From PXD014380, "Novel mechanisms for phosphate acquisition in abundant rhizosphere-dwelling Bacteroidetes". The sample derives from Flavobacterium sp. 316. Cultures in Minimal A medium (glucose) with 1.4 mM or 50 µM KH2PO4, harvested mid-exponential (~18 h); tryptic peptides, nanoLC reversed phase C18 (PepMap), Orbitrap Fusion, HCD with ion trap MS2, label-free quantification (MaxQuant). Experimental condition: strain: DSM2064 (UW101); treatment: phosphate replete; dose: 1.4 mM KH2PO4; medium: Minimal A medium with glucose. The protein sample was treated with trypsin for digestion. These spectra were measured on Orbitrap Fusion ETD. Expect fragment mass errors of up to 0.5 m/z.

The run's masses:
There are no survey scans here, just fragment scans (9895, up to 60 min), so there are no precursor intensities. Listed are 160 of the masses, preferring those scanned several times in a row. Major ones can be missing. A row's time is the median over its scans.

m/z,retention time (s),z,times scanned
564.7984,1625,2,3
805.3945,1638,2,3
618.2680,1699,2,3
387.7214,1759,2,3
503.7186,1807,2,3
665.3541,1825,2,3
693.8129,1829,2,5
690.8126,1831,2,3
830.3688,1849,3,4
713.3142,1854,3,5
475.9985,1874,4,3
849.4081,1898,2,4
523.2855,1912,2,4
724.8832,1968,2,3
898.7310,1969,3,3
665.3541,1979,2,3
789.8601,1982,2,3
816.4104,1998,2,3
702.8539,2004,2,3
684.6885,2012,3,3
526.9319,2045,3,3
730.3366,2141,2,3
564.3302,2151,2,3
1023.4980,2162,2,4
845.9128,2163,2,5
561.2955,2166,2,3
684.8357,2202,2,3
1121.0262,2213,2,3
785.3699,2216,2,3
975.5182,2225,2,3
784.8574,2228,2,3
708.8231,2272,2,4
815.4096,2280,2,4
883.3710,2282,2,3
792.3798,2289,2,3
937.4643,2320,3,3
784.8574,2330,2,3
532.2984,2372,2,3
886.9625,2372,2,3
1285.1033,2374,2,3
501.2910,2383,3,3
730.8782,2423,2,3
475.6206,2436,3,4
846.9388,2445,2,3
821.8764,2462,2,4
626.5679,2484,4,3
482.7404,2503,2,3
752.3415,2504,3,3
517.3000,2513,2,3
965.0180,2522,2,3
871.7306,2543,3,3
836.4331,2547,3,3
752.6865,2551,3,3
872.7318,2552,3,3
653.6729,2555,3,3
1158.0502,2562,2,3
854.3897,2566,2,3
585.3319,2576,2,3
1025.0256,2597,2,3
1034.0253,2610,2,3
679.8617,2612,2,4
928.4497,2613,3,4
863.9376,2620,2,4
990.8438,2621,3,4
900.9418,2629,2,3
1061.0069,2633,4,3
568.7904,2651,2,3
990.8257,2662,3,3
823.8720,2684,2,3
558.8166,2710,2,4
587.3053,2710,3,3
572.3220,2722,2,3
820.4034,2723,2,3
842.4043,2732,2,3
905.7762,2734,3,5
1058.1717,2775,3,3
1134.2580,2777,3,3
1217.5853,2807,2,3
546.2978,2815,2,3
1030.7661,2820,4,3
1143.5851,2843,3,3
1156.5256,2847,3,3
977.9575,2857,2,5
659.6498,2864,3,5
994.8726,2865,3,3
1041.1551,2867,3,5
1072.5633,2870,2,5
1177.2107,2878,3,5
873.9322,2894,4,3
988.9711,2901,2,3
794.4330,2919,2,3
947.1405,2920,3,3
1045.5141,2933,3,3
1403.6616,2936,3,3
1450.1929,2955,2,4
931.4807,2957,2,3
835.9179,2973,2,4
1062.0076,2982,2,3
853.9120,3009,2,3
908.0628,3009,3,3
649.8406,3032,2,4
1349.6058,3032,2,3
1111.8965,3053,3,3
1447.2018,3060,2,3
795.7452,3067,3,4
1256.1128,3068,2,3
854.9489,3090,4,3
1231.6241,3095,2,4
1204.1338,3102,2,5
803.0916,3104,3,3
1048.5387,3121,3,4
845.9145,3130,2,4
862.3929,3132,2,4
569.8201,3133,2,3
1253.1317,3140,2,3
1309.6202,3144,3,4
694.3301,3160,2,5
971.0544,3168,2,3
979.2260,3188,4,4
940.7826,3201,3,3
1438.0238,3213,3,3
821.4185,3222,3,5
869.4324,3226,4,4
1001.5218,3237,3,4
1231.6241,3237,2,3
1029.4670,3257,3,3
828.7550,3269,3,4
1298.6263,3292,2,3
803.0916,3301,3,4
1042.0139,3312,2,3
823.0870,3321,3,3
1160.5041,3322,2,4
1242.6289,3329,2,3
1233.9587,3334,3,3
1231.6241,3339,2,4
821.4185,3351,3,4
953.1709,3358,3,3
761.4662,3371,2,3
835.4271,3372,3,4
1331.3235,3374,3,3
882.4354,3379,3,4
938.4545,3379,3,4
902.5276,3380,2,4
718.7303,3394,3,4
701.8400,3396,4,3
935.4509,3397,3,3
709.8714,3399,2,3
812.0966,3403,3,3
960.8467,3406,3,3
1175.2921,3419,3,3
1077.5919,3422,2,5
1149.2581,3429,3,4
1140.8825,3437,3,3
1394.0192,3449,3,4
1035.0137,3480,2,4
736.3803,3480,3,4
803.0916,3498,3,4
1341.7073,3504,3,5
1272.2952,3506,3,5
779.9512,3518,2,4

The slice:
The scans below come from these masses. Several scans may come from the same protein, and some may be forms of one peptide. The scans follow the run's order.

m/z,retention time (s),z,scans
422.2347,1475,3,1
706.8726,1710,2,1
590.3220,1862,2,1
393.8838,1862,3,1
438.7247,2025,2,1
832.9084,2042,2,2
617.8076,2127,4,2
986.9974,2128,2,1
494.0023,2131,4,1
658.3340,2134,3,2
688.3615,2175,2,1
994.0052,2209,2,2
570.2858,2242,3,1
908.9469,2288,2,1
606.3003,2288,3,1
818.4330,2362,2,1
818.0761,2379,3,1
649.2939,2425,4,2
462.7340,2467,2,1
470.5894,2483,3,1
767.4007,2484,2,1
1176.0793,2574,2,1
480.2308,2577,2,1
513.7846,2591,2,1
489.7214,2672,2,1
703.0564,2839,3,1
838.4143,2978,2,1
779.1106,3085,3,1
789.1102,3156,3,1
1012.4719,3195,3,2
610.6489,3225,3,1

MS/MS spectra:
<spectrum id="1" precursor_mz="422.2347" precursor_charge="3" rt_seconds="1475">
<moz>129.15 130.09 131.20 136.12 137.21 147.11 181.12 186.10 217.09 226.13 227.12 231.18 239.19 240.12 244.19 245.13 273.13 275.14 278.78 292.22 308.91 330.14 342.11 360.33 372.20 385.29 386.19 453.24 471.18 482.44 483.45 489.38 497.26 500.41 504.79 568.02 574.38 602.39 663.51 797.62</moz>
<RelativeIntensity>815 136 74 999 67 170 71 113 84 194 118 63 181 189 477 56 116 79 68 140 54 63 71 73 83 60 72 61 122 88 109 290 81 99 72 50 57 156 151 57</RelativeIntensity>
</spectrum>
Fragment annotation:
m/z 147.11: y1 +K
m/z 244.19: y2 +P
m/z 372.20: y3 +K
m/z 500.41: y4 +Q
m/z 663.51: y5 +Y
m/z 453.24: y7++ +EI
m/z 497.26: y8++ +S
m/z 273.13: b3 +SGK
m/z 360.33: b4 +S
m/z 489.38: b5 +E
m/z 602.39: b6 +I
m/z 129.15: y1-H2O
m/z 226.13: y2-H2O
m/z 482.44: y4-H2O
m/z 483.45: y4-NH3
m/z 136.12: imm. Y
Shortlist:
* SGKSEIYQKPK, probability 99%
From: prolyl oligopeptidase (f1pep1, A0AAC9CYC7, Flavobacterium anhuiense)

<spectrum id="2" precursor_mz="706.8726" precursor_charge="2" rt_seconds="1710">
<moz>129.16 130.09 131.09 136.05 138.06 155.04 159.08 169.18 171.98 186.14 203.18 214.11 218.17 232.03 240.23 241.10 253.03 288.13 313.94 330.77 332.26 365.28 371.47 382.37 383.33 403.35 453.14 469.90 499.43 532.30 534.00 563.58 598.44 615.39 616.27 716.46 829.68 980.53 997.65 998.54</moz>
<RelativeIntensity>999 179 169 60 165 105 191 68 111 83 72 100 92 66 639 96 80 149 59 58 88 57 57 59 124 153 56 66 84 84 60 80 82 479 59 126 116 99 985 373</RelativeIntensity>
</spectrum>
Fragment annotation:
m/z 218.17: y2 +AK
m/z 332.26: y3 +N
m/z 403.35: y4 +A
m/z 615.39: y6 +PD
m/z 716.46: y7 +T
m/z 829.68: y8 +L
m/z 997.65: y10 +PA
m/z 499.43: y10++
m/z 563.58: y11++ +K
m/z 288.13: b3 +SGE[Methyl]
m/z 129.16: y1-H2O
m/z 980.53: y10-NH3
m/z 598.44: y6-NH3 or b12++
m/z 616.27: y6 M+1
m/z 998.54: y10 M+1
Shortlist:
* SGE[Methyl]KPALTPDANAK, probability 65%
* none of these, probability 35%
From: Bifunctional aconitate hydratase 2/2-methylisocitrate dehydratase (NU08_1187, A0A444W1I3, Flavobacterium anhuiense), if the peptide is right

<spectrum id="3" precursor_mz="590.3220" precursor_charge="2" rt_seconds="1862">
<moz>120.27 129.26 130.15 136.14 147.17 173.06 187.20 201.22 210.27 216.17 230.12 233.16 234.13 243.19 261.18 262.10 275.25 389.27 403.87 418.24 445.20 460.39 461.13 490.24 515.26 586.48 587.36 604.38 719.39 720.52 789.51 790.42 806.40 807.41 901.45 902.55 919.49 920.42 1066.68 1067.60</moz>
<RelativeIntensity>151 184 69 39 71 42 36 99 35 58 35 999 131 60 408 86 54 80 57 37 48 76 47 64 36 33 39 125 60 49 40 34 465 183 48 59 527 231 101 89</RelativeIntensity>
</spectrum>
Fragment annotation:
m/z 147.17: y1 +K
m/z 275.25: y2 +K
m/z 389.27: y3 +N
m/z 490.24: y4 +T
m/z 604.38: y5 +N
m/z 719.39: y6 +D
m/z 806.40: y7 +S
m/z 403.87: y7++
m/z 919.49: y8 +L
m/z 460.39: y8++
m/z 1066.68: y9 +F
m/z 261.18: b2 +IF
m/z 586.48: y5-H2O
m/z 587.36: y5-NH3
m/z 789.51: y7-NH3
m/z 901.45: y8-H2O
m/z 902.55: y8-NH3
m/z 243.19: b2-H2O
m/z 233.16: a2
m/z 129.26: y1-H2O or y2-H2O++
m/z 120.27: imm. F
m/z 807.41: y7 M+1
m/z 920.42: y8 M+1
Shortlist:
* IFLSDNTNKK, probability 99%
From: Lipoprotein (BB050_02756, A0AAC9D0R8, Flavobacterium anhuiense)

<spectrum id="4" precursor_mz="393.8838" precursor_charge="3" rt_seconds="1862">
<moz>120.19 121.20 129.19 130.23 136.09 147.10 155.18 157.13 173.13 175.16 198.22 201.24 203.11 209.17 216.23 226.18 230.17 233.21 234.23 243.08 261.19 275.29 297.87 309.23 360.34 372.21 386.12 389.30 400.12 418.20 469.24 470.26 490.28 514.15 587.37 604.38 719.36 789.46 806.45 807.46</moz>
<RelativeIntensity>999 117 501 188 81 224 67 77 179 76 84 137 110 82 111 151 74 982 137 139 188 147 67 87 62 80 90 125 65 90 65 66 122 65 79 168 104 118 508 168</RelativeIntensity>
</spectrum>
The same neutral mass as scan 3, in a different charge state and at about the same time. The peaks in common include scan 3's b2, y1, y2, y3, y4, y5, y6 and y7.
Fragment annotation:
m/z 147.10: y1 +K
m/z 275.29: y2 +K
m/z 389.30: y3 +N
m/z 490.28: y4 +T
m/z 604.38: y5 +N
m/z 719.36: y6 +D
m/z 360.34: y6++
m/z 806.45: y7 +S
m/z 261.19: b2 +IF
m/z 129.19: y1-H2O
m/z 372.21: y3-NH3
m/z 587.37: y5-NH3
m/z 243.08: b2-H2O
m/z 233.21: a2
m/z 120.19: imm. F
m/z 807.46: y7 M+1
Shortlist:
* IFLSDNTNKK, probability 99%
From: Lipoprotein (BB050_02756, A0AAC9D0R8, Flavobacterium anhuiense)

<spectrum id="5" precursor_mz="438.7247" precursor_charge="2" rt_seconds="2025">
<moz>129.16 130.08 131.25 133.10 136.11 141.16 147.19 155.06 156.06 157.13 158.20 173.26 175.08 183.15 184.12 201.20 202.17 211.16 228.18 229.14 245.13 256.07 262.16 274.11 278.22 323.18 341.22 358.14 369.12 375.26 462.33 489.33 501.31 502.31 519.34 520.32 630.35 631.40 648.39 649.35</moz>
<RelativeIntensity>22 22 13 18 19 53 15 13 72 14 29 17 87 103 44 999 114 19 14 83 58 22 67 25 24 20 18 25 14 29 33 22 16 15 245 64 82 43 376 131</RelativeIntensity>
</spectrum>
Fragment annotation:
m/z 175.08: y1 +R
m/z 262.16: y2 +S
m/z 375.26: y3 +L
m/z 462.33: y4 +S
m/z 519.34: y5 +G
m/z 648.39: y6 +E
m/z 229.14: b2 +DI
m/z 358.14: b3 +E
m/z 158.20: y1-NH3
m/z 245.13: y2-NH3
m/z 630.35: y6-H2O
m/z 201.20: a2
m/z 520.32: y5 M+1
m/z 649.35: y6 M+1
Shortlist:
* DIEGSLSR, probability 99%
From: Gliding motility protein GldO (BB050_00766, A0A1G5KDD9, Flavobacterium anhuiense)

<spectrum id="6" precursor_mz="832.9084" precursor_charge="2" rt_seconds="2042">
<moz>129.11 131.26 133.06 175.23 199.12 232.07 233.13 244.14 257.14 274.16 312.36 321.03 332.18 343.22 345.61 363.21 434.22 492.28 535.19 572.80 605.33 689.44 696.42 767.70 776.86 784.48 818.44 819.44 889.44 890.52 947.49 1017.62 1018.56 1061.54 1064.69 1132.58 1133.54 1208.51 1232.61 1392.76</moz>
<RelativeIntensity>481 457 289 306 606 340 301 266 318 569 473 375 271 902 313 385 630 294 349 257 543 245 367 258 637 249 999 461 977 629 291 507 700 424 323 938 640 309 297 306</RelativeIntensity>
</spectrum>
Fragment annotation:
m/z 175.23: y1 +R
m/z 363.21: y3 +TS
m/z 492.28: y4 +E
m/z 605.33: y5 +L
m/z 818.44: y7 +NV
m/z 889.44: y8 +A
m/z 1017.62: y9 +K
m/z 1132.58: y10 +D
m/z 696.42: y12++ +C[Carbamidomethyl]V
m/z 776.86: y13++ +C[Carbamidomethyl]
m/z 274.16: b2 +LC[Carbamidomethyl]
m/z 434.22: b3 +C[Carbamidomethyl]
m/z 244.14: y2-H2O
m/z 819.44: y7 M+1
m/z 890.52: y8 M+1
m/z 1133.54: y10 M+1
Shortlist:
* LC[Carbamidomethyl]C[Carbamidomethyl]VDKANVLETSR, probability 99%
From: 3-isopropylmalate dehydrogenase (leuB, A0ABY0L8E1, Flavobacterium anhuiense)

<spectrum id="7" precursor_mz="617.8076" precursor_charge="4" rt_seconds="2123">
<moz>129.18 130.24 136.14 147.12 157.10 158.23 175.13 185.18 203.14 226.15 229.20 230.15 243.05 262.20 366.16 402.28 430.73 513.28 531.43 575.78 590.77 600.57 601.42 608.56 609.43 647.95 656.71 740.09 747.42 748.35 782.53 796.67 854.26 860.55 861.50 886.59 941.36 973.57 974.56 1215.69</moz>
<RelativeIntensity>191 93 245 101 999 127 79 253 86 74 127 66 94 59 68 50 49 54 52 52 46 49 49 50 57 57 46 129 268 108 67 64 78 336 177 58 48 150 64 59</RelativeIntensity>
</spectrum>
Fragment annotation:
m/z 147.12: y1 +K
m/z 402.28: y3 +RV
m/z 531.43: y4 +E
m/z 747.42: y6 +ES
m/z 860.55: y7 +L
m/z 430.73: y7++
m/z 973.57: y8 +L
m/z 1215.69: y10 +NQ
m/z 608.56: y10++
m/z 886.59: y15++
m/z 185.18: b2 +AI
m/z 129.18: y1-H2O
m/z 229.20: y2-NH3
m/z 513.28: y4-H2O
m/z 601.42: y5-NH3
m/z 740.09: b13-NH3++
m/z 157.10: a2
m/z 136.14: imm. Y
m/z 974.56: y8 M+1
Shortlist:
* AISDYM[Oxidation]KDNAQNQLLESERVK, probability 90%
From: Gliding motility protein GldO (BB050_00766, A0A1G5KDD9, Flavobacterium anhuiense)

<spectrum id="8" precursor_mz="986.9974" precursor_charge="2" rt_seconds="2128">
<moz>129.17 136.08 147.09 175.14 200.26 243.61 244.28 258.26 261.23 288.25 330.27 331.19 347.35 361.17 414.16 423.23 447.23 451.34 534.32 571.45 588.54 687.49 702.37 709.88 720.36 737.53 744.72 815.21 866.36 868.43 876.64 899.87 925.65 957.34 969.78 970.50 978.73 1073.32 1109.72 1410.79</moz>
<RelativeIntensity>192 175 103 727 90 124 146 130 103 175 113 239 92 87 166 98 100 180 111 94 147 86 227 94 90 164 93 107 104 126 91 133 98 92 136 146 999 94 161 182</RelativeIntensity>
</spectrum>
Fragment annotation:
m/z 175.14: y1 +R
m/z 347.35: y3 +GD
m/z 737.53: y6 +NLY
m/z 866.36: y7 +E
m/z 588.54: b5
m/z 687.49: b6 +V
m/z 330.27: y3-NH3
m/z 571.45: b5-NH3
m/z 129.17: a1
m/z 136.08: imm. Y
Shortlist:
* RFNAVVYKEENLYGDR, probability 90%
From: Gliding motility protein GldO (BB050_00766, A0A1G5KDD9, Flavobacterium anhuiense)

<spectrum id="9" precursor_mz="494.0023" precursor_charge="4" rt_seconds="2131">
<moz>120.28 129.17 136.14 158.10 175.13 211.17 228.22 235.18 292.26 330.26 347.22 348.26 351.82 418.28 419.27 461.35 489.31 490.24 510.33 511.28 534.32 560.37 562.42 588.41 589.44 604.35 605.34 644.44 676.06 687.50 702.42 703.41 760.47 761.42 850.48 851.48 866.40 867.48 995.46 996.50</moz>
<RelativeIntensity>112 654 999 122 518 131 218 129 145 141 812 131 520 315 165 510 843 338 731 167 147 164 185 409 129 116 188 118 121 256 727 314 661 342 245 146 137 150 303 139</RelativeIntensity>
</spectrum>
The same neutral mass as scan 8, at another charge and at about the same time. Recurring here: scan 8's b5, b6, y1, y3 and y7.
Fragment annotation:
m/z 175.13: y1 +R
m/z 347.22: y3 +GD
m/z 510.33: y4 +Y
m/z 866.40: y7 +ENL
m/z 995.46: y8 +E
m/z 562.42: y9++ +K
m/z 418.28: b3 +RFN
m/z 489.31: b4 +A
m/z 588.41: b5 +V
m/z 687.50: b6 +V
m/z 850.48: b7 +Y
m/z 676.06: b11++
m/z 158.10: y1-NH3
m/z 330.26: y3-NH3
m/z 605.34: y5-H2O
m/z 129.17: a1
m/z 461.35: a4
m/z 560.37: a5
m/z 120.28: imm. F
m/z 136.14: imm. Y
m/z 490.24: b4 M+1
m/z 511.28: y4 M+1
m/z 589.44: b5 M+1
m/z 851.48: b7 M+1
m/z 996.50: y8 M+1
Shortlist:
* RFNAVVYKEENLYGDR, probability 99%
From: Gliding motility protein GldO (BB050_00766, A0A1G5KDD9, Flavobacterium anhuiense)

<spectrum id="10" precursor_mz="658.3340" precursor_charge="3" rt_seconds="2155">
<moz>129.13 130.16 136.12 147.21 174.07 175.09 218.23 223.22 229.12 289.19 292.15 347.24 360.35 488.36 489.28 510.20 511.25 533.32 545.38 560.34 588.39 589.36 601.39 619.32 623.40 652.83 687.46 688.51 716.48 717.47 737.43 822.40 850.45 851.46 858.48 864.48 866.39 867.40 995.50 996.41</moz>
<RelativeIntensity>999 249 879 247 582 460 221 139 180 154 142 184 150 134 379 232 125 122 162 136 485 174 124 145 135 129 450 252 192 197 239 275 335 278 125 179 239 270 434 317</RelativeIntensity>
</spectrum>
The same neutral mass as scan 9, at another charge and at about the same time. The peaks in common include scan 9's b4, b5, b6, b7, y3, y4, y7 and y8.
Fragment annotation:
m/z 347.24: y3 +GDR
m/z 174.07: y3++
m/z 510.20: y4 +Y
m/z 623.40: y5 +L
m/z 737.43: y6 +N
m/z 866.39: y7 +E
m/z 995.50: y8 +E
m/z 489.28: b4
m/z 588.39: b5 +V
m/z 687.46: b6 +V
m/z 850.45: b7 +Y
m/z 545.38: b9-H2O++
m/z 129.13: a1
m/z 560.34: a5
m/z 136.12: imm. Y
m/z 589.36: b5 M+1
m/z 688.51: b6 M+1
m/z 996.41: y8 M+1
Shortlist:
* RFNAVVYKEENLYGDR, probability 99%
From: Gliding motility protein GldO (BB050_00766, A0A1G5KDD9, Flavobacterium anhuiense)

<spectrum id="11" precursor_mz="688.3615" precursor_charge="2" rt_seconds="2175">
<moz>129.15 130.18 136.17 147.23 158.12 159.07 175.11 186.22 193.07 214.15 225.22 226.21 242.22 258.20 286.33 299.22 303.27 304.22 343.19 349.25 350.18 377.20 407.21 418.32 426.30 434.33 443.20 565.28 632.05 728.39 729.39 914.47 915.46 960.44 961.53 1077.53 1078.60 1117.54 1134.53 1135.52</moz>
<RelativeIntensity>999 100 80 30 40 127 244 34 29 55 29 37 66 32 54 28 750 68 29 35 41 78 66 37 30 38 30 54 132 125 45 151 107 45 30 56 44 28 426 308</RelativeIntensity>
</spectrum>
Fragment annotation:
m/z 175.11: y1 +R
m/z 303.27: y2 +K
m/z 418.32: y3 +D
m/z 565.28: y4 +F
m/z 728.39: y5 +Y
m/z 914.47: y6 +W
m/z 1077.53: y7 +Y
m/z 1134.53: y8 +G
m/z 632.05: y9++ +K
m/z 242.22: b2 +IK
m/z 299.22: b3 +G
m/z 158.12: y1-NH3
m/z 286.33: y2-NH3
m/z 1117.54: y8-NH3
m/z 225.22: b2-NH3
m/z 214.15: a2
m/z 434.33: a4
m/z 136.17: imm. Y
m/z 159.07: imm. W
m/z 729.39: y5 M+1
m/z 915.46: y6 M+1
m/z 1078.60: y7 M+1
m/z 1135.52: y8 M+1
Shortlist:
* IKGYWYFDKR, probability 99%
From: Gliding motility protein GldO (BB050_00766, A0A1G5KDD9, Flavobacterium anhuiense)

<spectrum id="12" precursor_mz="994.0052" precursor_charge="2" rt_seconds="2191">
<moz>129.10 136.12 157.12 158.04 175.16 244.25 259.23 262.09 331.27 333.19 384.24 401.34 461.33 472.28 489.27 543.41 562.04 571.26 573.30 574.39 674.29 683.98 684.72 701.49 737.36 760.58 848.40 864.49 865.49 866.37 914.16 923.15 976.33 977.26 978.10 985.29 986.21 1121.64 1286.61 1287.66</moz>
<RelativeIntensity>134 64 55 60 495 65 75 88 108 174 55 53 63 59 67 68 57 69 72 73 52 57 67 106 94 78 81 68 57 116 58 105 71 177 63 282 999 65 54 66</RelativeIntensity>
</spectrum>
Fragment annotation: -
Shortlist: no reliable match

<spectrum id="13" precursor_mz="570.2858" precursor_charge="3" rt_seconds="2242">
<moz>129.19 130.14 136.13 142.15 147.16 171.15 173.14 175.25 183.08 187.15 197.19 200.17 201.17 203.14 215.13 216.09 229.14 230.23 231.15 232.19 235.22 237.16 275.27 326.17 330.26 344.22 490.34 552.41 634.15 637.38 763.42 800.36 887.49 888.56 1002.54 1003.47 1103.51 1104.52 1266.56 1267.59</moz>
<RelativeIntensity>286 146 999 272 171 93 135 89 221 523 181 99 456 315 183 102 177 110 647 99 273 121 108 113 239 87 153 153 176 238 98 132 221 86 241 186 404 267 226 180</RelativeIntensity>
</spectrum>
Fragment annotation:
m/z 147.16: y1 +K
m/z 275.27: y2 +K
m/z 490.34: y4 +NT
m/z 637.38: y5 +F
m/z 800.36: y6 +Y
m/z 887.49: y7 +S
m/z 1002.54: y8 +D
m/z 1103.51: y9 +T
m/z 552.41: y9++
m/z 1266.56: y10 +Y
m/z 634.15: y10++
m/z 215.13: b2 +IT
m/z 344.22: b3 +E
m/z 197.19: b2-H2O
m/z 326.17: b3-H2O
m/z 187.15: a2
m/z 136.13: imm. Y
m/z 888.56: y7 M+1
m/z 1003.47: y8 M+1
m/z 1104.52: y9 M+1
m/z 1267.59: y10 M+1
Shortlist:
* ITEVYTDSYFNTKK, probability 99%
From: Gliding motility protein GldO (BB050_00766, A0A1G5KDD9, Flavobacterium anhuiense)

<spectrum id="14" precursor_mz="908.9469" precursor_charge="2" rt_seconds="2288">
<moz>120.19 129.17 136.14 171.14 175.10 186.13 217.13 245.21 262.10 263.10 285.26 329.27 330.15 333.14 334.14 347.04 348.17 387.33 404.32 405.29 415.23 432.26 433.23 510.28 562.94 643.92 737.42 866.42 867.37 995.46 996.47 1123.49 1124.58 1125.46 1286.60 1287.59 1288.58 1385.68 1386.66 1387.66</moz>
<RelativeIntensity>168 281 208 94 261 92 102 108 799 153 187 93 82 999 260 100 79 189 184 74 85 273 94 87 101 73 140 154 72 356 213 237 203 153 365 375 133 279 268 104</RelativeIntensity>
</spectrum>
Compared with scan 9, the neutral mass is about 156.10 Da lighter. The peaks in common include scan 9's y1, y3, y4, y7 and y8. Moved by the same mass: scan 9's b3 to 262.10 (b2 here), b4 to 333.14 (b3 here), b5 to 432.26 (b4 here).
Fragment annotation:
m/z 175.10: y1 +R
m/z 347.04: y3 +GD
m/z 510.28: y4 +Y
m/z 737.42: y6 +NL
m/z 866.42: y7 +E
m/z 995.46: y8 +E
m/z 1123.49: y9 +K
m/z 1286.60: y10 +Y
m/z 643.92: y10++
m/z 1385.68: y11 +V
m/z 262.10: b2 +FN
m/z 333.14: b3 +A
m/z 432.26: b4 +V
m/z 245.21: b2-NH3
m/z 415.23: b4-NH3
m/z 404.32: a4
m/z 136.14: imm. Y
m/z 433.23: b4 M+1
m/z 867.37: y7 M+1
m/z 996.47: y8 M+1
m/z 1124.58: y9 M+1
m/z 1386.66: y11 M+1
Shortlist:
* FNAVVYKEENLYGDR, probability 99%
From: Gliding motility protein GldO (BB050_00766, A0A1G5KDD9, Flavobacterium anhuiense)

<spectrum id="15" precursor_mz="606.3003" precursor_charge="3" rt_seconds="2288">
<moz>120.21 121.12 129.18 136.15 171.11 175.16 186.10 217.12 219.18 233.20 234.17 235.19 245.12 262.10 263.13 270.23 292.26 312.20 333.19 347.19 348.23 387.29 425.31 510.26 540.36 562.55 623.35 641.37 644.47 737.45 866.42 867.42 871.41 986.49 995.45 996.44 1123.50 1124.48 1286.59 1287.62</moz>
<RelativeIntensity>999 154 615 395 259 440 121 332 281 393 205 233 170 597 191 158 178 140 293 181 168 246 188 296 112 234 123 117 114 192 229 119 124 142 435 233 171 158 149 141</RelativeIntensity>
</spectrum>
Same neutral mass as scan 14, in a different charge state and at about the same time. The peaks in common include scan 14's y1, y3, y4, y6, y7, y8, y9 and y10.
Fragment annotation:
m/z 175.16: y1 +R
m/z 347.19: y3 +GD
m/z 510.26: y4 +Y
m/z 623.35: y5 +L
m/z 312.20: y5++
m/z 737.45: y6 +N
m/z 866.42: y7 +E
m/z 995.45: y8 +E
m/z 1123.50: y9 +K
m/z 562.55: y9++
m/z 1286.59: y10 +Y
m/z 262.10: b2 +FN
m/z 333.19: b3 +A
m/z 245.12: b2-NH3
m/z 120.21: imm. F
m/z 136.15: imm. Y
m/z 867.42: y7 M+1
m/z 996.44: y8 M+1
m/z 1287.62: y10 M+1
Shortlist:
* FNAVVYKEENLYGDR, probability 99%
From: Gliding motility protein GldO (BB050_00766, A0A1G5KDD9, Flavobacterium anhuiense)

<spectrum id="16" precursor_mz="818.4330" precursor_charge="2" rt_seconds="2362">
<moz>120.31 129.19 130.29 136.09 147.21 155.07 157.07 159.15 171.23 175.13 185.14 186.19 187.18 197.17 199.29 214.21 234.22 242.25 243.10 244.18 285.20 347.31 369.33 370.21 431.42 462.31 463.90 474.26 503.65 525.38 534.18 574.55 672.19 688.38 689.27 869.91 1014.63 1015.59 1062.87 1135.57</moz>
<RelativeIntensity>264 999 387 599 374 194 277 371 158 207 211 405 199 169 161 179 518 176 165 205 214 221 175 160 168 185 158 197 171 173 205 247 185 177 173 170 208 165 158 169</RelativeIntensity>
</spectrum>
Fragment annotation:
m/z 147.21: y1 +K
m/z 234.22: y2 +S
m/z 347.31: y3 +L
m/z 462.31: y4 +D
m/z 688.38: y6 +LI
m/z 242.25: b2 +KL
m/z 129.19: y1-H2O
m/z 214.21: a2
m/z 136.09: imm. Y
Shortlist:
* KLYNGDQELIDLSK, probability 90%
From: a variant or close relative of Bifunctional aconitate hydratase 2/2-methylisocitrate dehydratase (NU08_1187, A0A444W1I3, Flavobacterium anhuiense)

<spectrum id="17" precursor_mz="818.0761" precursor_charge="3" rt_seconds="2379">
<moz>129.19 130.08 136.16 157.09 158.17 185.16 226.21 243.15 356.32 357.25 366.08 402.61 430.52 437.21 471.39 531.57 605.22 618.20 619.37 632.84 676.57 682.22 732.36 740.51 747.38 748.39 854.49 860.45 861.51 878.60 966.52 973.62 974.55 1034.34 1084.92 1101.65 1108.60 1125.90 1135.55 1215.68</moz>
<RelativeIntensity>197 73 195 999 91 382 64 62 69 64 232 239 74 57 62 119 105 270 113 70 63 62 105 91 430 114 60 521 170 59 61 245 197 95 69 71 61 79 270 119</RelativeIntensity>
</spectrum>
Relative to scan 7, the neutral mass is about 15.99 Da lighter. The peaks in common include that scan's b2, y6, y7, y8 and y10.
Fragment annotation:
m/z 618.20: y5
m/z 747.38: y6 +E
m/z 860.45: y7 +L
m/z 973.62: y8 +L
m/z 1101.65: y9 +Q
m/z 1215.68: y10 +N
m/z 185.16: b2 +AI
m/z 676.57: b12++
m/z 740.51: b13++ +Q
m/z 129.19: y1-H2O
m/z 157.09: a2
m/z 136.16: imm. Y
m/z 748.39: y6 M+1
m/z 861.51: y7 M+1
Shortlist:
* AISDYMKDNAQNQLLESERVK, probability 90%
From: Gliding motility protein GldO (BB050_00766, A0A1G5KDD9, Flavobacterium anhuiense)

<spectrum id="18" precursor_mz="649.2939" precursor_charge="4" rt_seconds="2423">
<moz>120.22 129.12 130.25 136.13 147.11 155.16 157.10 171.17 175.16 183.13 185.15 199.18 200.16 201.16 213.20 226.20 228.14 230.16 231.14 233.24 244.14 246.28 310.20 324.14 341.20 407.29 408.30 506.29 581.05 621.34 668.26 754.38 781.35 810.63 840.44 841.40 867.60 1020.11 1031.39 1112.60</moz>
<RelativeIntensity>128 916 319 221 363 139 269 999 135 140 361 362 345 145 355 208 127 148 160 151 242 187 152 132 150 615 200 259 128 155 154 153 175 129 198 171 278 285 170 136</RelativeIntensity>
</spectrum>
Fragment annotation:
m/z 147.11: y1 +K
m/z 310.20: y2 +Y
m/z 407.29: y3 +P
m/z 506.29: y4 +V
m/z 621.34: y5 +N[Deamidated]
m/z 1031.39: y9
m/z 840.44: y14++
m/z 1020.11: y17++ +PDF
m/z 199.18: b2 +VV
m/z 157.10: b3++ +N
m/z 668.26: b11++
m/z 129.12: y1-H2O
m/z 171.17: a2
m/z 120.22: imm. F
m/z 136.13: imm. Y
m/z 408.30: y3 M+1
Shortlist:
* VVNDKPDFEC[Carbamidomethyl]MVEGHTDN[Deamidated]VPYK, probability 98%
From: Chemotaxis protein MotB (motB, A0A1G5FXW6, Flavobacterium anhuiense)

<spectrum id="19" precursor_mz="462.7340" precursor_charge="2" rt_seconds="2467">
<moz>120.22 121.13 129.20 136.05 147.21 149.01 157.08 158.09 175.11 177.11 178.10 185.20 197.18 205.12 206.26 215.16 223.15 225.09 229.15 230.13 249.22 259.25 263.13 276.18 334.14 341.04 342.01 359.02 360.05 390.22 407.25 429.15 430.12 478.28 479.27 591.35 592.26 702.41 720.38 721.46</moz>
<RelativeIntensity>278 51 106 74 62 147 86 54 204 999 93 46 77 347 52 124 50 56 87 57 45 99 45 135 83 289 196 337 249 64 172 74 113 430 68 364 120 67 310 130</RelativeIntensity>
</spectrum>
Fragment annotation:
m/z 175.11: y1 +R
m/z 276.18: y2 +T
m/z 407.25: y3 +M
m/z 478.28: y4 +A
m/z 591.35: y5 +L
m/z 720.38: y6 +E
m/z 205.12: b2 +GF
m/z 334.14: b3 +E
m/z 157.08: y1-H2O
m/z 259.25: y2-NH3
m/z 390.22: y3-NH3
m/z 702.41: y6-H2O
m/z 429.15: b4-H2O
m/z 177.11: a2
m/z 120.22: imm. F
m/z 479.27: y4 M+1
m/z 592.26: y5 M+1
m/z 721.46: y6 M+1
Shortlist:
* GFELAMTR, probability 99%
From: 3-isopropylmalate dehydrogenase (leuB, A0ABY0L8E1, Flavobacterium anhuiense)

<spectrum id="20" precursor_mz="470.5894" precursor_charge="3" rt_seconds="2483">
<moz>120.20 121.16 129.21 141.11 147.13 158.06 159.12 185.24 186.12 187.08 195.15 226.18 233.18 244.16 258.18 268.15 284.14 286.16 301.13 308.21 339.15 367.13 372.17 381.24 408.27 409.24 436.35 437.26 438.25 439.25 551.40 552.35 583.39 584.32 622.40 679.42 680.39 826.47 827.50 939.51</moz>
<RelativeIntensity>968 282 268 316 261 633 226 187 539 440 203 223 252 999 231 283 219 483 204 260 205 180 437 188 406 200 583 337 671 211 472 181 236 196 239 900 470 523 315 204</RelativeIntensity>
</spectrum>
Fragment annotation:
m/z 147.13: y1 +K
m/z 244.16: y2 +P
m/z 381.24: y3 +H
m/z 438.25: y4 +G
m/z 551.40: y5 +I
m/z 622.40: y6 +A
m/z 679.42: y7 +G
m/z 826.47: y8 +F
m/z 939.51: y9 +L
m/z 186.12: b2 +NA
m/z 301.13: b3 +D
m/z 372.17: b4 +A
m/z 129.21: y1-H2O
m/z 226.18: y2-H2O
m/z 284.14: b3-NH3
m/z 158.06: a2
m/z 120.20: imm. F
m/z 439.25: y4 M+1
m/z 552.35: y5 M+1
m/z 680.39: y7 M+1
m/z 827.50: y8 M+1
Shortlist:
* NADAVLFGAIGHPK, probability 99%
From: 3-isopropylmalate dehydrogenase (leuB, A0ABY0L8E1, Flavobacterium anhuiense)

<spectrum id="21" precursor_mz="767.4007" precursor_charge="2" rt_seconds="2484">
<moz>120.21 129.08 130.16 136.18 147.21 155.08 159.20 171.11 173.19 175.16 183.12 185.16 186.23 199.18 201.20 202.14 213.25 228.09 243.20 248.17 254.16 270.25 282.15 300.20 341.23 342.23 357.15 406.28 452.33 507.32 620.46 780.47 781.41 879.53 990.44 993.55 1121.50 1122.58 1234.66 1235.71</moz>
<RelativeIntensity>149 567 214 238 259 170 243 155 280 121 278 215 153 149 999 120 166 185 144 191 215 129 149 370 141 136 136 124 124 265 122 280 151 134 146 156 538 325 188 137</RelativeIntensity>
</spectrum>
Fragment annotation:
m/z 147.21: y1 +K
m/z 248.17: y2 +T
m/z 406.28: y4 +AS
m/z 507.32: y5 +T
m/z 620.46: y6 +L
m/z 780.47: y7 +C[Carbamidomethyl]
m/z 879.53: y8 +V
m/z 993.55: y9 +N
m/z 1121.50: y11 +GA
m/z 1234.66: y12 +L
m/z 201.20: b2 +EA
m/z 300.20: b3 +V
m/z 129.08: y1-H2O
m/z 183.12: b2-H2O
m/z 282.15: b3-H2O
m/z 452.33: b5-H2O
m/z 173.19: a2
m/z 781.41: y7 M+1
m/z 1122.58: y11 M+1
m/z 1235.71: y12 M+1
Shortlist:
* EAVLGANVC[Carbamidomethyl]LTASTK, probability 99%
From: 2,3,4,5-tetrahydropyridine-2,6-dicarboxylate N-succinyltransferase (dapD, A0AAC9D0A7, Flavobacterium anhuiense)

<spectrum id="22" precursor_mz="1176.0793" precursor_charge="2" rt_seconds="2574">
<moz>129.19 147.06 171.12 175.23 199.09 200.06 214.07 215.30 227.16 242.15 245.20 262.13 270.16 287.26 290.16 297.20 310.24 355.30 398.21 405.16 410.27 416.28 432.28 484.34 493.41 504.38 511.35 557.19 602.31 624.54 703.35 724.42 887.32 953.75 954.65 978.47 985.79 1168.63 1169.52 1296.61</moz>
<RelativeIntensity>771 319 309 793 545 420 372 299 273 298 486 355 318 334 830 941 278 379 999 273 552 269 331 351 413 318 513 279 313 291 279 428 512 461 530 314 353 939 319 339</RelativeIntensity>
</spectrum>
Fragment annotation:
m/z 175.23: y1 +R
m/z 290.16: y2 +D
m/z 405.16: y3 +D
m/z 504.38: y4 +V
m/z 724.42: y6 +GY
m/z 887.32: y7 +Y
m/z 1168.63: y10 +PLA
m/z 1296.61: y11 +K
m/z 199.09: b2 +TP
m/z 270.16: b3 +A
m/z 398.21: b4 +Q
m/z 511.35: b5 +L
m/z 624.54: b6 +I
m/z 493.41: b5-H2O
m/z 171.12: a2
m/z 242.15: a3
m/z 1169.52: y10 M+1
Shortlist:
* TPAQLISDNDKPLAYGYVDDR, probability 99%
From: Gliding motility protein GldO (BB050_00766, A0A1G5KDD9, Flavobacterium anhuiense)

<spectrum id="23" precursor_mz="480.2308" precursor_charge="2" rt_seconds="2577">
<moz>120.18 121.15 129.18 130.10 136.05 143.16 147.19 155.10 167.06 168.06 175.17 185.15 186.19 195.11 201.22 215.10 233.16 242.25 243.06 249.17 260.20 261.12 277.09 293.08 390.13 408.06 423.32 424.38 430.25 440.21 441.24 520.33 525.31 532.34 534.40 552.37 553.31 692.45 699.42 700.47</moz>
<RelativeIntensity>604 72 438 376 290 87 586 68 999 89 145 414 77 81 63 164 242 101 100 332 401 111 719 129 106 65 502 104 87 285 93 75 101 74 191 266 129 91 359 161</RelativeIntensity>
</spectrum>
Fragment annotation:
m/z 147.19: y1 +K
m/z 260.20: y2 +L
m/z 423.32: y3 +Y
m/z 552.37: y4 +E
m/z 277.09: y4++
m/z 699.42: y5 +F
m/z 261.12: b2 +EM
m/z 408.06: b3 +F
m/z 129.18: y1-H2O
m/z 242.25: y2-H2O
m/z 390.13: b3-H2O
m/z 233.16: a2
m/z 120.18: imm. F
m/z 136.05: imm. Y
m/z 424.38: y3 M+1
m/z 553.31: y4 M+1
m/z 700.47: y5 M+1
Shortlist:
* EMFEYLK, probability 99%
From: prolyl oligopeptidase (f1pep1, A0AAC9CYC7, Flavobacterium anhuiense)

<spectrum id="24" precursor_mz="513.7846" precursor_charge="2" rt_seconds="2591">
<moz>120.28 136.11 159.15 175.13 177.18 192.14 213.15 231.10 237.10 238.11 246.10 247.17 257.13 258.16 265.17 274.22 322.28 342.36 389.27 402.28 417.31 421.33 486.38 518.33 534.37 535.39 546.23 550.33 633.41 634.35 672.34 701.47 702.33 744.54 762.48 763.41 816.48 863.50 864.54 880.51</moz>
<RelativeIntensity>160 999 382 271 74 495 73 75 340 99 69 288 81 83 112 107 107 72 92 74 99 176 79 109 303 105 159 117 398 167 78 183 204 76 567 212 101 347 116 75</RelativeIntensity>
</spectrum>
Fragment annotation:
m/z 175.13: y1 +R
m/z 274.22: y2 +V
m/z 421.33: y3 +F
m/z 534.37: y4 +L
m/z 633.41: y5 +V
m/z 762.48: y6 +E
m/z 863.50: y7 +T
m/z 265.17: b2 +YT
m/z 257.13: y2-NH3
m/z 744.54: y6-H2O
m/z 247.17: b2-H2O
m/z 237.10: a2
m/z 120.28: imm. F
m/z 535.39: y4 M+1
m/z 634.35: y5 M+1
m/z 763.41: y6 M+1
m/z 864.54: y7 M+1
Shortlist:
* YTEVLFVR, probability 99%
From: Xaa-Pro aminopeptidase (SAMN02927916_3685, A0ABY0M033, Flavobacterium anhuiense)

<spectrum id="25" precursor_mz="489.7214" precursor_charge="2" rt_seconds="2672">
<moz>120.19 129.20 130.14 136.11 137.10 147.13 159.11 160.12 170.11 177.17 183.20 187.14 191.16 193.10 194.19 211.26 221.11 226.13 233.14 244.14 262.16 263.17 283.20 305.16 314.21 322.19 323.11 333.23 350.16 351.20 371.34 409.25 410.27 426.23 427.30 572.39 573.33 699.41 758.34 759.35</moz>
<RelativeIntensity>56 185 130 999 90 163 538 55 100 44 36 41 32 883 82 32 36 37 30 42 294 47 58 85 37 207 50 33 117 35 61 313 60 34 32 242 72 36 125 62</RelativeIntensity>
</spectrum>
Fragment annotation:
m/z 147.13: y1 +K
m/z 262.16: y2 +D
m/z 409.25: y3 +F
m/z 572.39: y4 +Y
m/z 758.34: y5 +W
m/z 221.11: b2 +GY
m/z 129.20: y1-H2O
m/z 244.14: y2-H2O
m/z 699.41: b5-H2O
m/z 193.10: a2
m/z 120.19: imm. F
m/z 136.11: imm. Y
m/z 159.11: imm. W
m/z 410.27: y3 M+1
m/z 573.33: y4 M+1
m/z 759.35: y5 M+1
Shortlist:
* GYWYFDK, probability 98%
From: Gliding motility protein GldO (BB050_00766, A0A1G5KDD9, Flavobacterium anhuiense)

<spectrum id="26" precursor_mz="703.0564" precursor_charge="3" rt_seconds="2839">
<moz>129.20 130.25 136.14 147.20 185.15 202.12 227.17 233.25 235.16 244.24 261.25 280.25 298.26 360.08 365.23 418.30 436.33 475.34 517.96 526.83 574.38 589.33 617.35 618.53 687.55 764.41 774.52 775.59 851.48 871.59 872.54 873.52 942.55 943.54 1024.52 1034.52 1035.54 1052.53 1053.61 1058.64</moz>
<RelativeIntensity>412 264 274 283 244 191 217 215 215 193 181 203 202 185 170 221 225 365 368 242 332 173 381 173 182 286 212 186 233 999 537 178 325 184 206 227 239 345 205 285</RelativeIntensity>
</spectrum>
Fragment annotation:
m/z 147.20: y1 +K
m/z 418.30: y4 +ASL
m/z 475.34: y5 +G
m/z 574.38: y6 +V
m/z 687.55: y7 +I
m/z 942.55: y10 +SPA
m/z 244.24: b2 +SR
m/z 617.35: b5 +PYL
m/z 764.41: b6 +F
m/z 851.48: b7 +S
m/z 1052.53: b9 +NS
m/z 526.83: b9++
m/z 129.20: y1-H2O
m/z 227.17: b2-NH3
m/z 1034.52: b9-H2O
m/z 1035.54: b9-NH3
m/z 589.33: a5
m/z 1024.52: a9
m/z 136.14: imm. Y
m/z 618.53: b5 M+1
m/z 943.54: y10 M+1
m/z 1053.61: b9 M+1
Shortlist:
* SRPYLFSNSLSPAIVGASLK, probability 99%
From: 2-amino-3-ketobutyrate coenzyme A ligase (kbl, A0A246GEH1, Flavobacterium columnare)

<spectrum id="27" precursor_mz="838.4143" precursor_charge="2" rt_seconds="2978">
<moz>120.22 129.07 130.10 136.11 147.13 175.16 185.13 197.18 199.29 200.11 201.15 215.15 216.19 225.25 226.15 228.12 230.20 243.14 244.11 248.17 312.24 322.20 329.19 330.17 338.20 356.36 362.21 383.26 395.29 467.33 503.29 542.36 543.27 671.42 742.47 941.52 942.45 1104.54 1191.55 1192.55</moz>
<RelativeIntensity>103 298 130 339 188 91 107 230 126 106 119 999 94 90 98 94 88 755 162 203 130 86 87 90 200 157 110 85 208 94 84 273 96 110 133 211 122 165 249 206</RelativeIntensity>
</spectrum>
Fragment annotation:
m/z 147.13: y1 +K
m/z 248.17: y2 +T
m/z 395.29: y3 +F
m/z 542.36: y4 +F
m/z 671.42: y5 +E
m/z 742.47: y6 +A
m/z 941.52: y8 +AQ
m/z 1104.54: y9 +Y
m/z 1191.55: y10 +S
m/z 243.14: b2 +EI
m/z 356.36: b3 +I
m/z 129.07: y1-H2O
m/z 230.20: y2-H2O
m/z 225.25: b2-H2O
m/z 226.15: b2-NH3
m/z 338.20: b3-H2O
m/z 467.33: b4-H2O
m/z 215.15: a2
m/z 120.22: imm. F
m/z 136.11: imm. Y
m/z 543.27: y4 M+1
m/z 942.45: y8 M+1
m/z 1192.55: y10 M+1
Shortlist:
* EIIESYAQAEFFTK, probability 99%
From: Bifunctional aconitate hydratase 2/2-methylisocitrate dehydratase (NU08_1187, A0A444W1I3, Flavobacterium anhuiense)

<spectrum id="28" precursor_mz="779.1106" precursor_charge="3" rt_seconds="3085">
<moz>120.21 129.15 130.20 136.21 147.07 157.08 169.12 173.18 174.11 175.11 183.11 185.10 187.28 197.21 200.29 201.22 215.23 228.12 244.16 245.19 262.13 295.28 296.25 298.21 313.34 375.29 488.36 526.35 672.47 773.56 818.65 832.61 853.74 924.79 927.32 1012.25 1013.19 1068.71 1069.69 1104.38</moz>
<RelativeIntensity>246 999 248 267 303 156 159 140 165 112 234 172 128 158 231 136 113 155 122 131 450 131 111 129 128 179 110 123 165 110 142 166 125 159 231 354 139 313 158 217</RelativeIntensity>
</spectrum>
Fragment annotation:
m/z 147.07: y1 +K
m/z 262.13: y2 +D
m/z 375.29: y3 +L
m/z 488.36: y4 +L
m/z 672.47: y6 +PS
m/z 853.74: y15++
m/z 927.32: y16++ +F
m/z 1012.25: y18++ +GL
m/z 1068.71: y19++ +L
m/z 1104.38: y20++ +A
m/z 200.29: b2 +KA
m/z 313.34: b3 +L
m/z 157.08: b3++
m/z 832.61: b15++
m/z 924.79: b17++ +PS
m/z 129.15: y1-H2O
m/z 244.16: y2-H2O
m/z 183.11: b2-NH3
m/z 295.28: b3-H2O
m/z 120.21: imm. F
Shortlist:
* KALGLFANVRPTFTFPSLLDK, probability 99%
From: 3-isopropylmalate dehydrogenase (leuB, A0ABY0L8E1, Flavobacterium anhuiense)

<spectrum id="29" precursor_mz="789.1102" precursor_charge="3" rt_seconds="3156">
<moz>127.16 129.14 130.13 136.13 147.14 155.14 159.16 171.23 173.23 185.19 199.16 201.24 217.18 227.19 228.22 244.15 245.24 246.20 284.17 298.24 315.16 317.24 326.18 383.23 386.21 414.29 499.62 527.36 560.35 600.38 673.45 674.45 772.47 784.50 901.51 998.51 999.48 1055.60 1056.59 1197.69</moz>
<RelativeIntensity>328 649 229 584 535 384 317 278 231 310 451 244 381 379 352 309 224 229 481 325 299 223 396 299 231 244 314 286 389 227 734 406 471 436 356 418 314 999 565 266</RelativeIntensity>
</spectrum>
Fragment annotation:
m/z 147.14: y1 +K
m/z 246.20: y2 +V
m/z 317.24: y3 +A
m/z 159.16: y3++
m/z 560.35: y5 +NE
m/z 673.45: y6 +I
m/z 772.47: y7 +V
m/z 901.51: y8 +E
m/z 998.51: y9 +P
m/z 1055.60: y10 +G
m/z 244.15: b4++
m/z 600.38: b5 +I
m/z 784.50: b7 +AL
m/z 1197.69: b12
m/z 129.14: y1-H2O
m/z 674.45: y6 M+1
m/z 999.48: y9 M+1
m/z 1056.59: y10 M+1
Shortlist:
* MKLNIALLAGDGIGPEVINEAVK, probability 99%
From: 3-isopropylmalate dehydrogenase (leuB, A0ABY0L8E1, Flavobacterium anhuiense)

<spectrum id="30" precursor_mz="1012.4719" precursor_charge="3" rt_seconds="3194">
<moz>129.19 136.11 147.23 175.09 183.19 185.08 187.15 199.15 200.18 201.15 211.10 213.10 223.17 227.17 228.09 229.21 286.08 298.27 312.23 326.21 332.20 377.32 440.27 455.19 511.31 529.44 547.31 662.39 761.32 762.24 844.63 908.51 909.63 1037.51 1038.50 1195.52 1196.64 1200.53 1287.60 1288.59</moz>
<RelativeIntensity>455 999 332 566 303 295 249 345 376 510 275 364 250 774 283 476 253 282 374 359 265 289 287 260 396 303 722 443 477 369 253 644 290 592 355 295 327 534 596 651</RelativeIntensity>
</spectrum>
Fragment annotation:
m/z 175.09: y1 +R
m/z 377.32: y3 +AM
m/z 547.31: y5 +AV
m/z 662.39: y6 +D
m/z 908.51: y8 +FV
m/z 455.19: y8++
m/z 1037.51: y9 +E
m/z 1200.53: y10 +Y
m/z 1287.60: y11 +S
m/z 1195.52: b10
m/z 213.10: b2-H2O
m/z 440.27: b4-H2O
m/z 761.32: y7 or b13++
m/z 136.11: imm. Y
m/z 909.63: y8 M+1
m/z 1038.50: y9 M+1
Shortlist:
* ETVQAMEKDYPEVEVSYEFVDAVAMR, probability 90%
From: 3-isopropylmalate dehydrogenase (leuB, A0ABY0L8E1, Flavobacterium anhuiense)

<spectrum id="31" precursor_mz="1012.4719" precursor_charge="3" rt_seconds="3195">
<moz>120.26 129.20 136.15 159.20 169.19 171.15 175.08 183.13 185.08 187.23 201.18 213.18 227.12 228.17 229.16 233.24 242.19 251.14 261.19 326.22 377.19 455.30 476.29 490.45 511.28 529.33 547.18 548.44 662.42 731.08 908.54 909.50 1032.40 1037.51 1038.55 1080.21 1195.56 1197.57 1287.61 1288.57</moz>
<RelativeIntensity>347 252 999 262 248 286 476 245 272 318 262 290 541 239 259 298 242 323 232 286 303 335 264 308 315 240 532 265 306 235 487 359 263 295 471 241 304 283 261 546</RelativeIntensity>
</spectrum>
Same precursor as scan 30 and at about the same time. The peaks in common include that scan's b10, y1, y3, y5, y6, y8, y9 and y11.
Fragment annotation:
m/z 175.08: y1 +R
m/z 377.19: y3 +AM
m/z 476.29: y4 +V
m/z 547.18: y5 +A
m/z 662.42: y6 +D
m/z 908.54: y8 +FV
m/z 1037.51: y9 +E
m/z 1287.61: y11 +SY
m/z 1032.40: b9
m/z 1195.56: b10 +Y
m/z 213.18: b2-H2O
m/z 511.28: b5-H2O
m/z 529.33: b5 or y5-H2O
m/z 120.26: imm. F
m/z 136.15: imm. Y
m/z 909.50: y8 M+1
Shortlist:
* ETVQAMEKDYPEVEVSYEFVDAVAMR, probability 90%
From: 3-isopropylmalate dehydrogenase (leuB, A0ABY0L8E1, Flavobacterium anhuiense)

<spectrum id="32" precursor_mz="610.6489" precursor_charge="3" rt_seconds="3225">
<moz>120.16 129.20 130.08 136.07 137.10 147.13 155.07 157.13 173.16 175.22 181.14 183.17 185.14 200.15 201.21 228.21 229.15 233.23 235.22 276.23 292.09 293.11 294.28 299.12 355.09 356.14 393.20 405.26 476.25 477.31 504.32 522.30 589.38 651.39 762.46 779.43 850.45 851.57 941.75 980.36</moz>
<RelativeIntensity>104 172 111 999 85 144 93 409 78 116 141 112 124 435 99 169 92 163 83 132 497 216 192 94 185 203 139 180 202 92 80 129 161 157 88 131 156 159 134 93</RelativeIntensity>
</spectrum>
Fragment annotation: -
Shortlist: unknown

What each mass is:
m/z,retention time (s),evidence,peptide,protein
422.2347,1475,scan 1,SGKSEIYQKPK,f1pep1
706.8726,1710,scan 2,SGE[Methyl]KPALTPDANAK (uncertain),"Bifunctional aconitate hydratase 2/2-methylisocitrate dehydratase (A0A444W1I3), if the peptide is right"
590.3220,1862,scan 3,IFLSDNTNKK,Lipoprotein (A0AAC9D0R8)
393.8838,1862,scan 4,IFLSDNTNKK,Lipoprotein (A0AAC9D0R8)
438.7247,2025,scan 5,DIEGSLSR,Gliding motility protein GldO (A0A1G5KDD9)
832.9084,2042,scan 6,LC[Carbamidomethyl]C[Carbamidomethyl]VDKANVLETSR,leuB
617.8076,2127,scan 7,AISDYM[Oxidation]KDNAQNQLLESERVK,Gliding motility protein GldO (A0A1G5KDD9)
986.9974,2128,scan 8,RFNAVVYKEENLYGDR,Gliding motility protein GldO (A0A1G5KDD9)
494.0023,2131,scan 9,RFNAVVYKEENLYGDR,Gliding motility protein GldO (A0A1G5KDD9)
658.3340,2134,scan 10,RFNAVVYKEENLYGDR,Gliding motility protein GldO (A0A1G5KDD9)
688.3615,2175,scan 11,IKGYWYFDKR,Gliding motility protein GldO (A0A1G5KDD9)
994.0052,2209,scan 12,not assigned,-
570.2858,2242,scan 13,ITEVYTDSYFNTKK,Gliding motility protein GldO (A0A1G5KDD9)
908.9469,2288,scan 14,FNAVVYKEENLYGDR,Gliding motility protein GldO (A0A1G5KDD9)
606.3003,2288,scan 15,FNAVVYKEENLYGDR,Gliding motility protein GldO (A0A1G5KDD9)
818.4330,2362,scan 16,KLYNGDQELIDLSK,a variant or close relative of Bifunctional aconitate hydratase 2/2-methylisocitrate dehydratase (A0A444W1I3)
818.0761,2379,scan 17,AISDYMKDNAQNQLLESERVK,Gliding motility protein GldO (A0A1G5KDD9)
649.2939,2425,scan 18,VVNDKPDFEC[Carbamidomethyl]MVEGHTDN[Deamidated]VPYK,motB
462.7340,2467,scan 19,GFELAMTR,leuB
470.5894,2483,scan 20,NADAVLFGAIGHPK,leuB
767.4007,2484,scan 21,EAVLGANVC[Carbamidomethyl]LTASTK,dapD
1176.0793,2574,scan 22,TPAQLISDNDKPLAYGYVDDR,Gliding motility protein GldO (A0A1G5KDD9)
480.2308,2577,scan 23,EMFEYLK,f1pep1
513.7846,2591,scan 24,YTEVLFVR,Xaa-Pro aminopeptidase (A0ABY0M033)
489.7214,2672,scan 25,GYWYFDK,Gliding motility protein GldO (A0A1G5KDD9)
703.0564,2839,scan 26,SRPYLFSNSLSPAIVGASLK,kbl
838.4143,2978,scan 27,EIIESYAQAEFFTK,Bifunctional aconitate hydratase 2/2-methylisocitrate dehydratase (A0A444W1I3)
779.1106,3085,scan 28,KALGLFANVRPTFTFPSLLDK,leuB
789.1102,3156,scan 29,MKLNIALLAGDGIGPEVINEAVK,leuB
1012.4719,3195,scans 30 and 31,ETVQAMEKDYPEVEVSYEFVDAVAMR,leuB
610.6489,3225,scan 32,not assigned,-

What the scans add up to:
- Scans 1 and 23: 2 peptides of prolyl oligopeptidase (f1pep1, A0AAC9CYC7, Flavobacterium anhuiense). These scans cover residues 415-425 and 604-610 of its 702 residues.
- Scans 5, 7, 8, 9, 10, 11, 13, 14, 15, 17, 22 and 25: 8 peptides of Gliding motility protein GldO (BB050_00766, A0A1G5KDD9, Flavobacterium anhuiense). These scans cover residues 38-58, 109-122, 126-133, 203-212 and 280-316 of its 329 residues.
- Scans 6, 19, 20, 28, 29, 30 and 31: 6 peptides of 3-isopropylmalate dehydrogenase (leuB, A0ABY0L8E1, Flavobacterium anhuiense). These scans cover residues 1-23, 65-78, 98-118, 173-180, 184-197 and 201-226 of its 351 residues.
- Scans 16 and 27: 2 peptides of Bifunctional aconitate hydratase 2/2-methylisocitrate dehydratase (NU08_1187, A0A444W1I3, Flavobacterium anhuiense) or of its close relatives. Scan 2 may belong here too.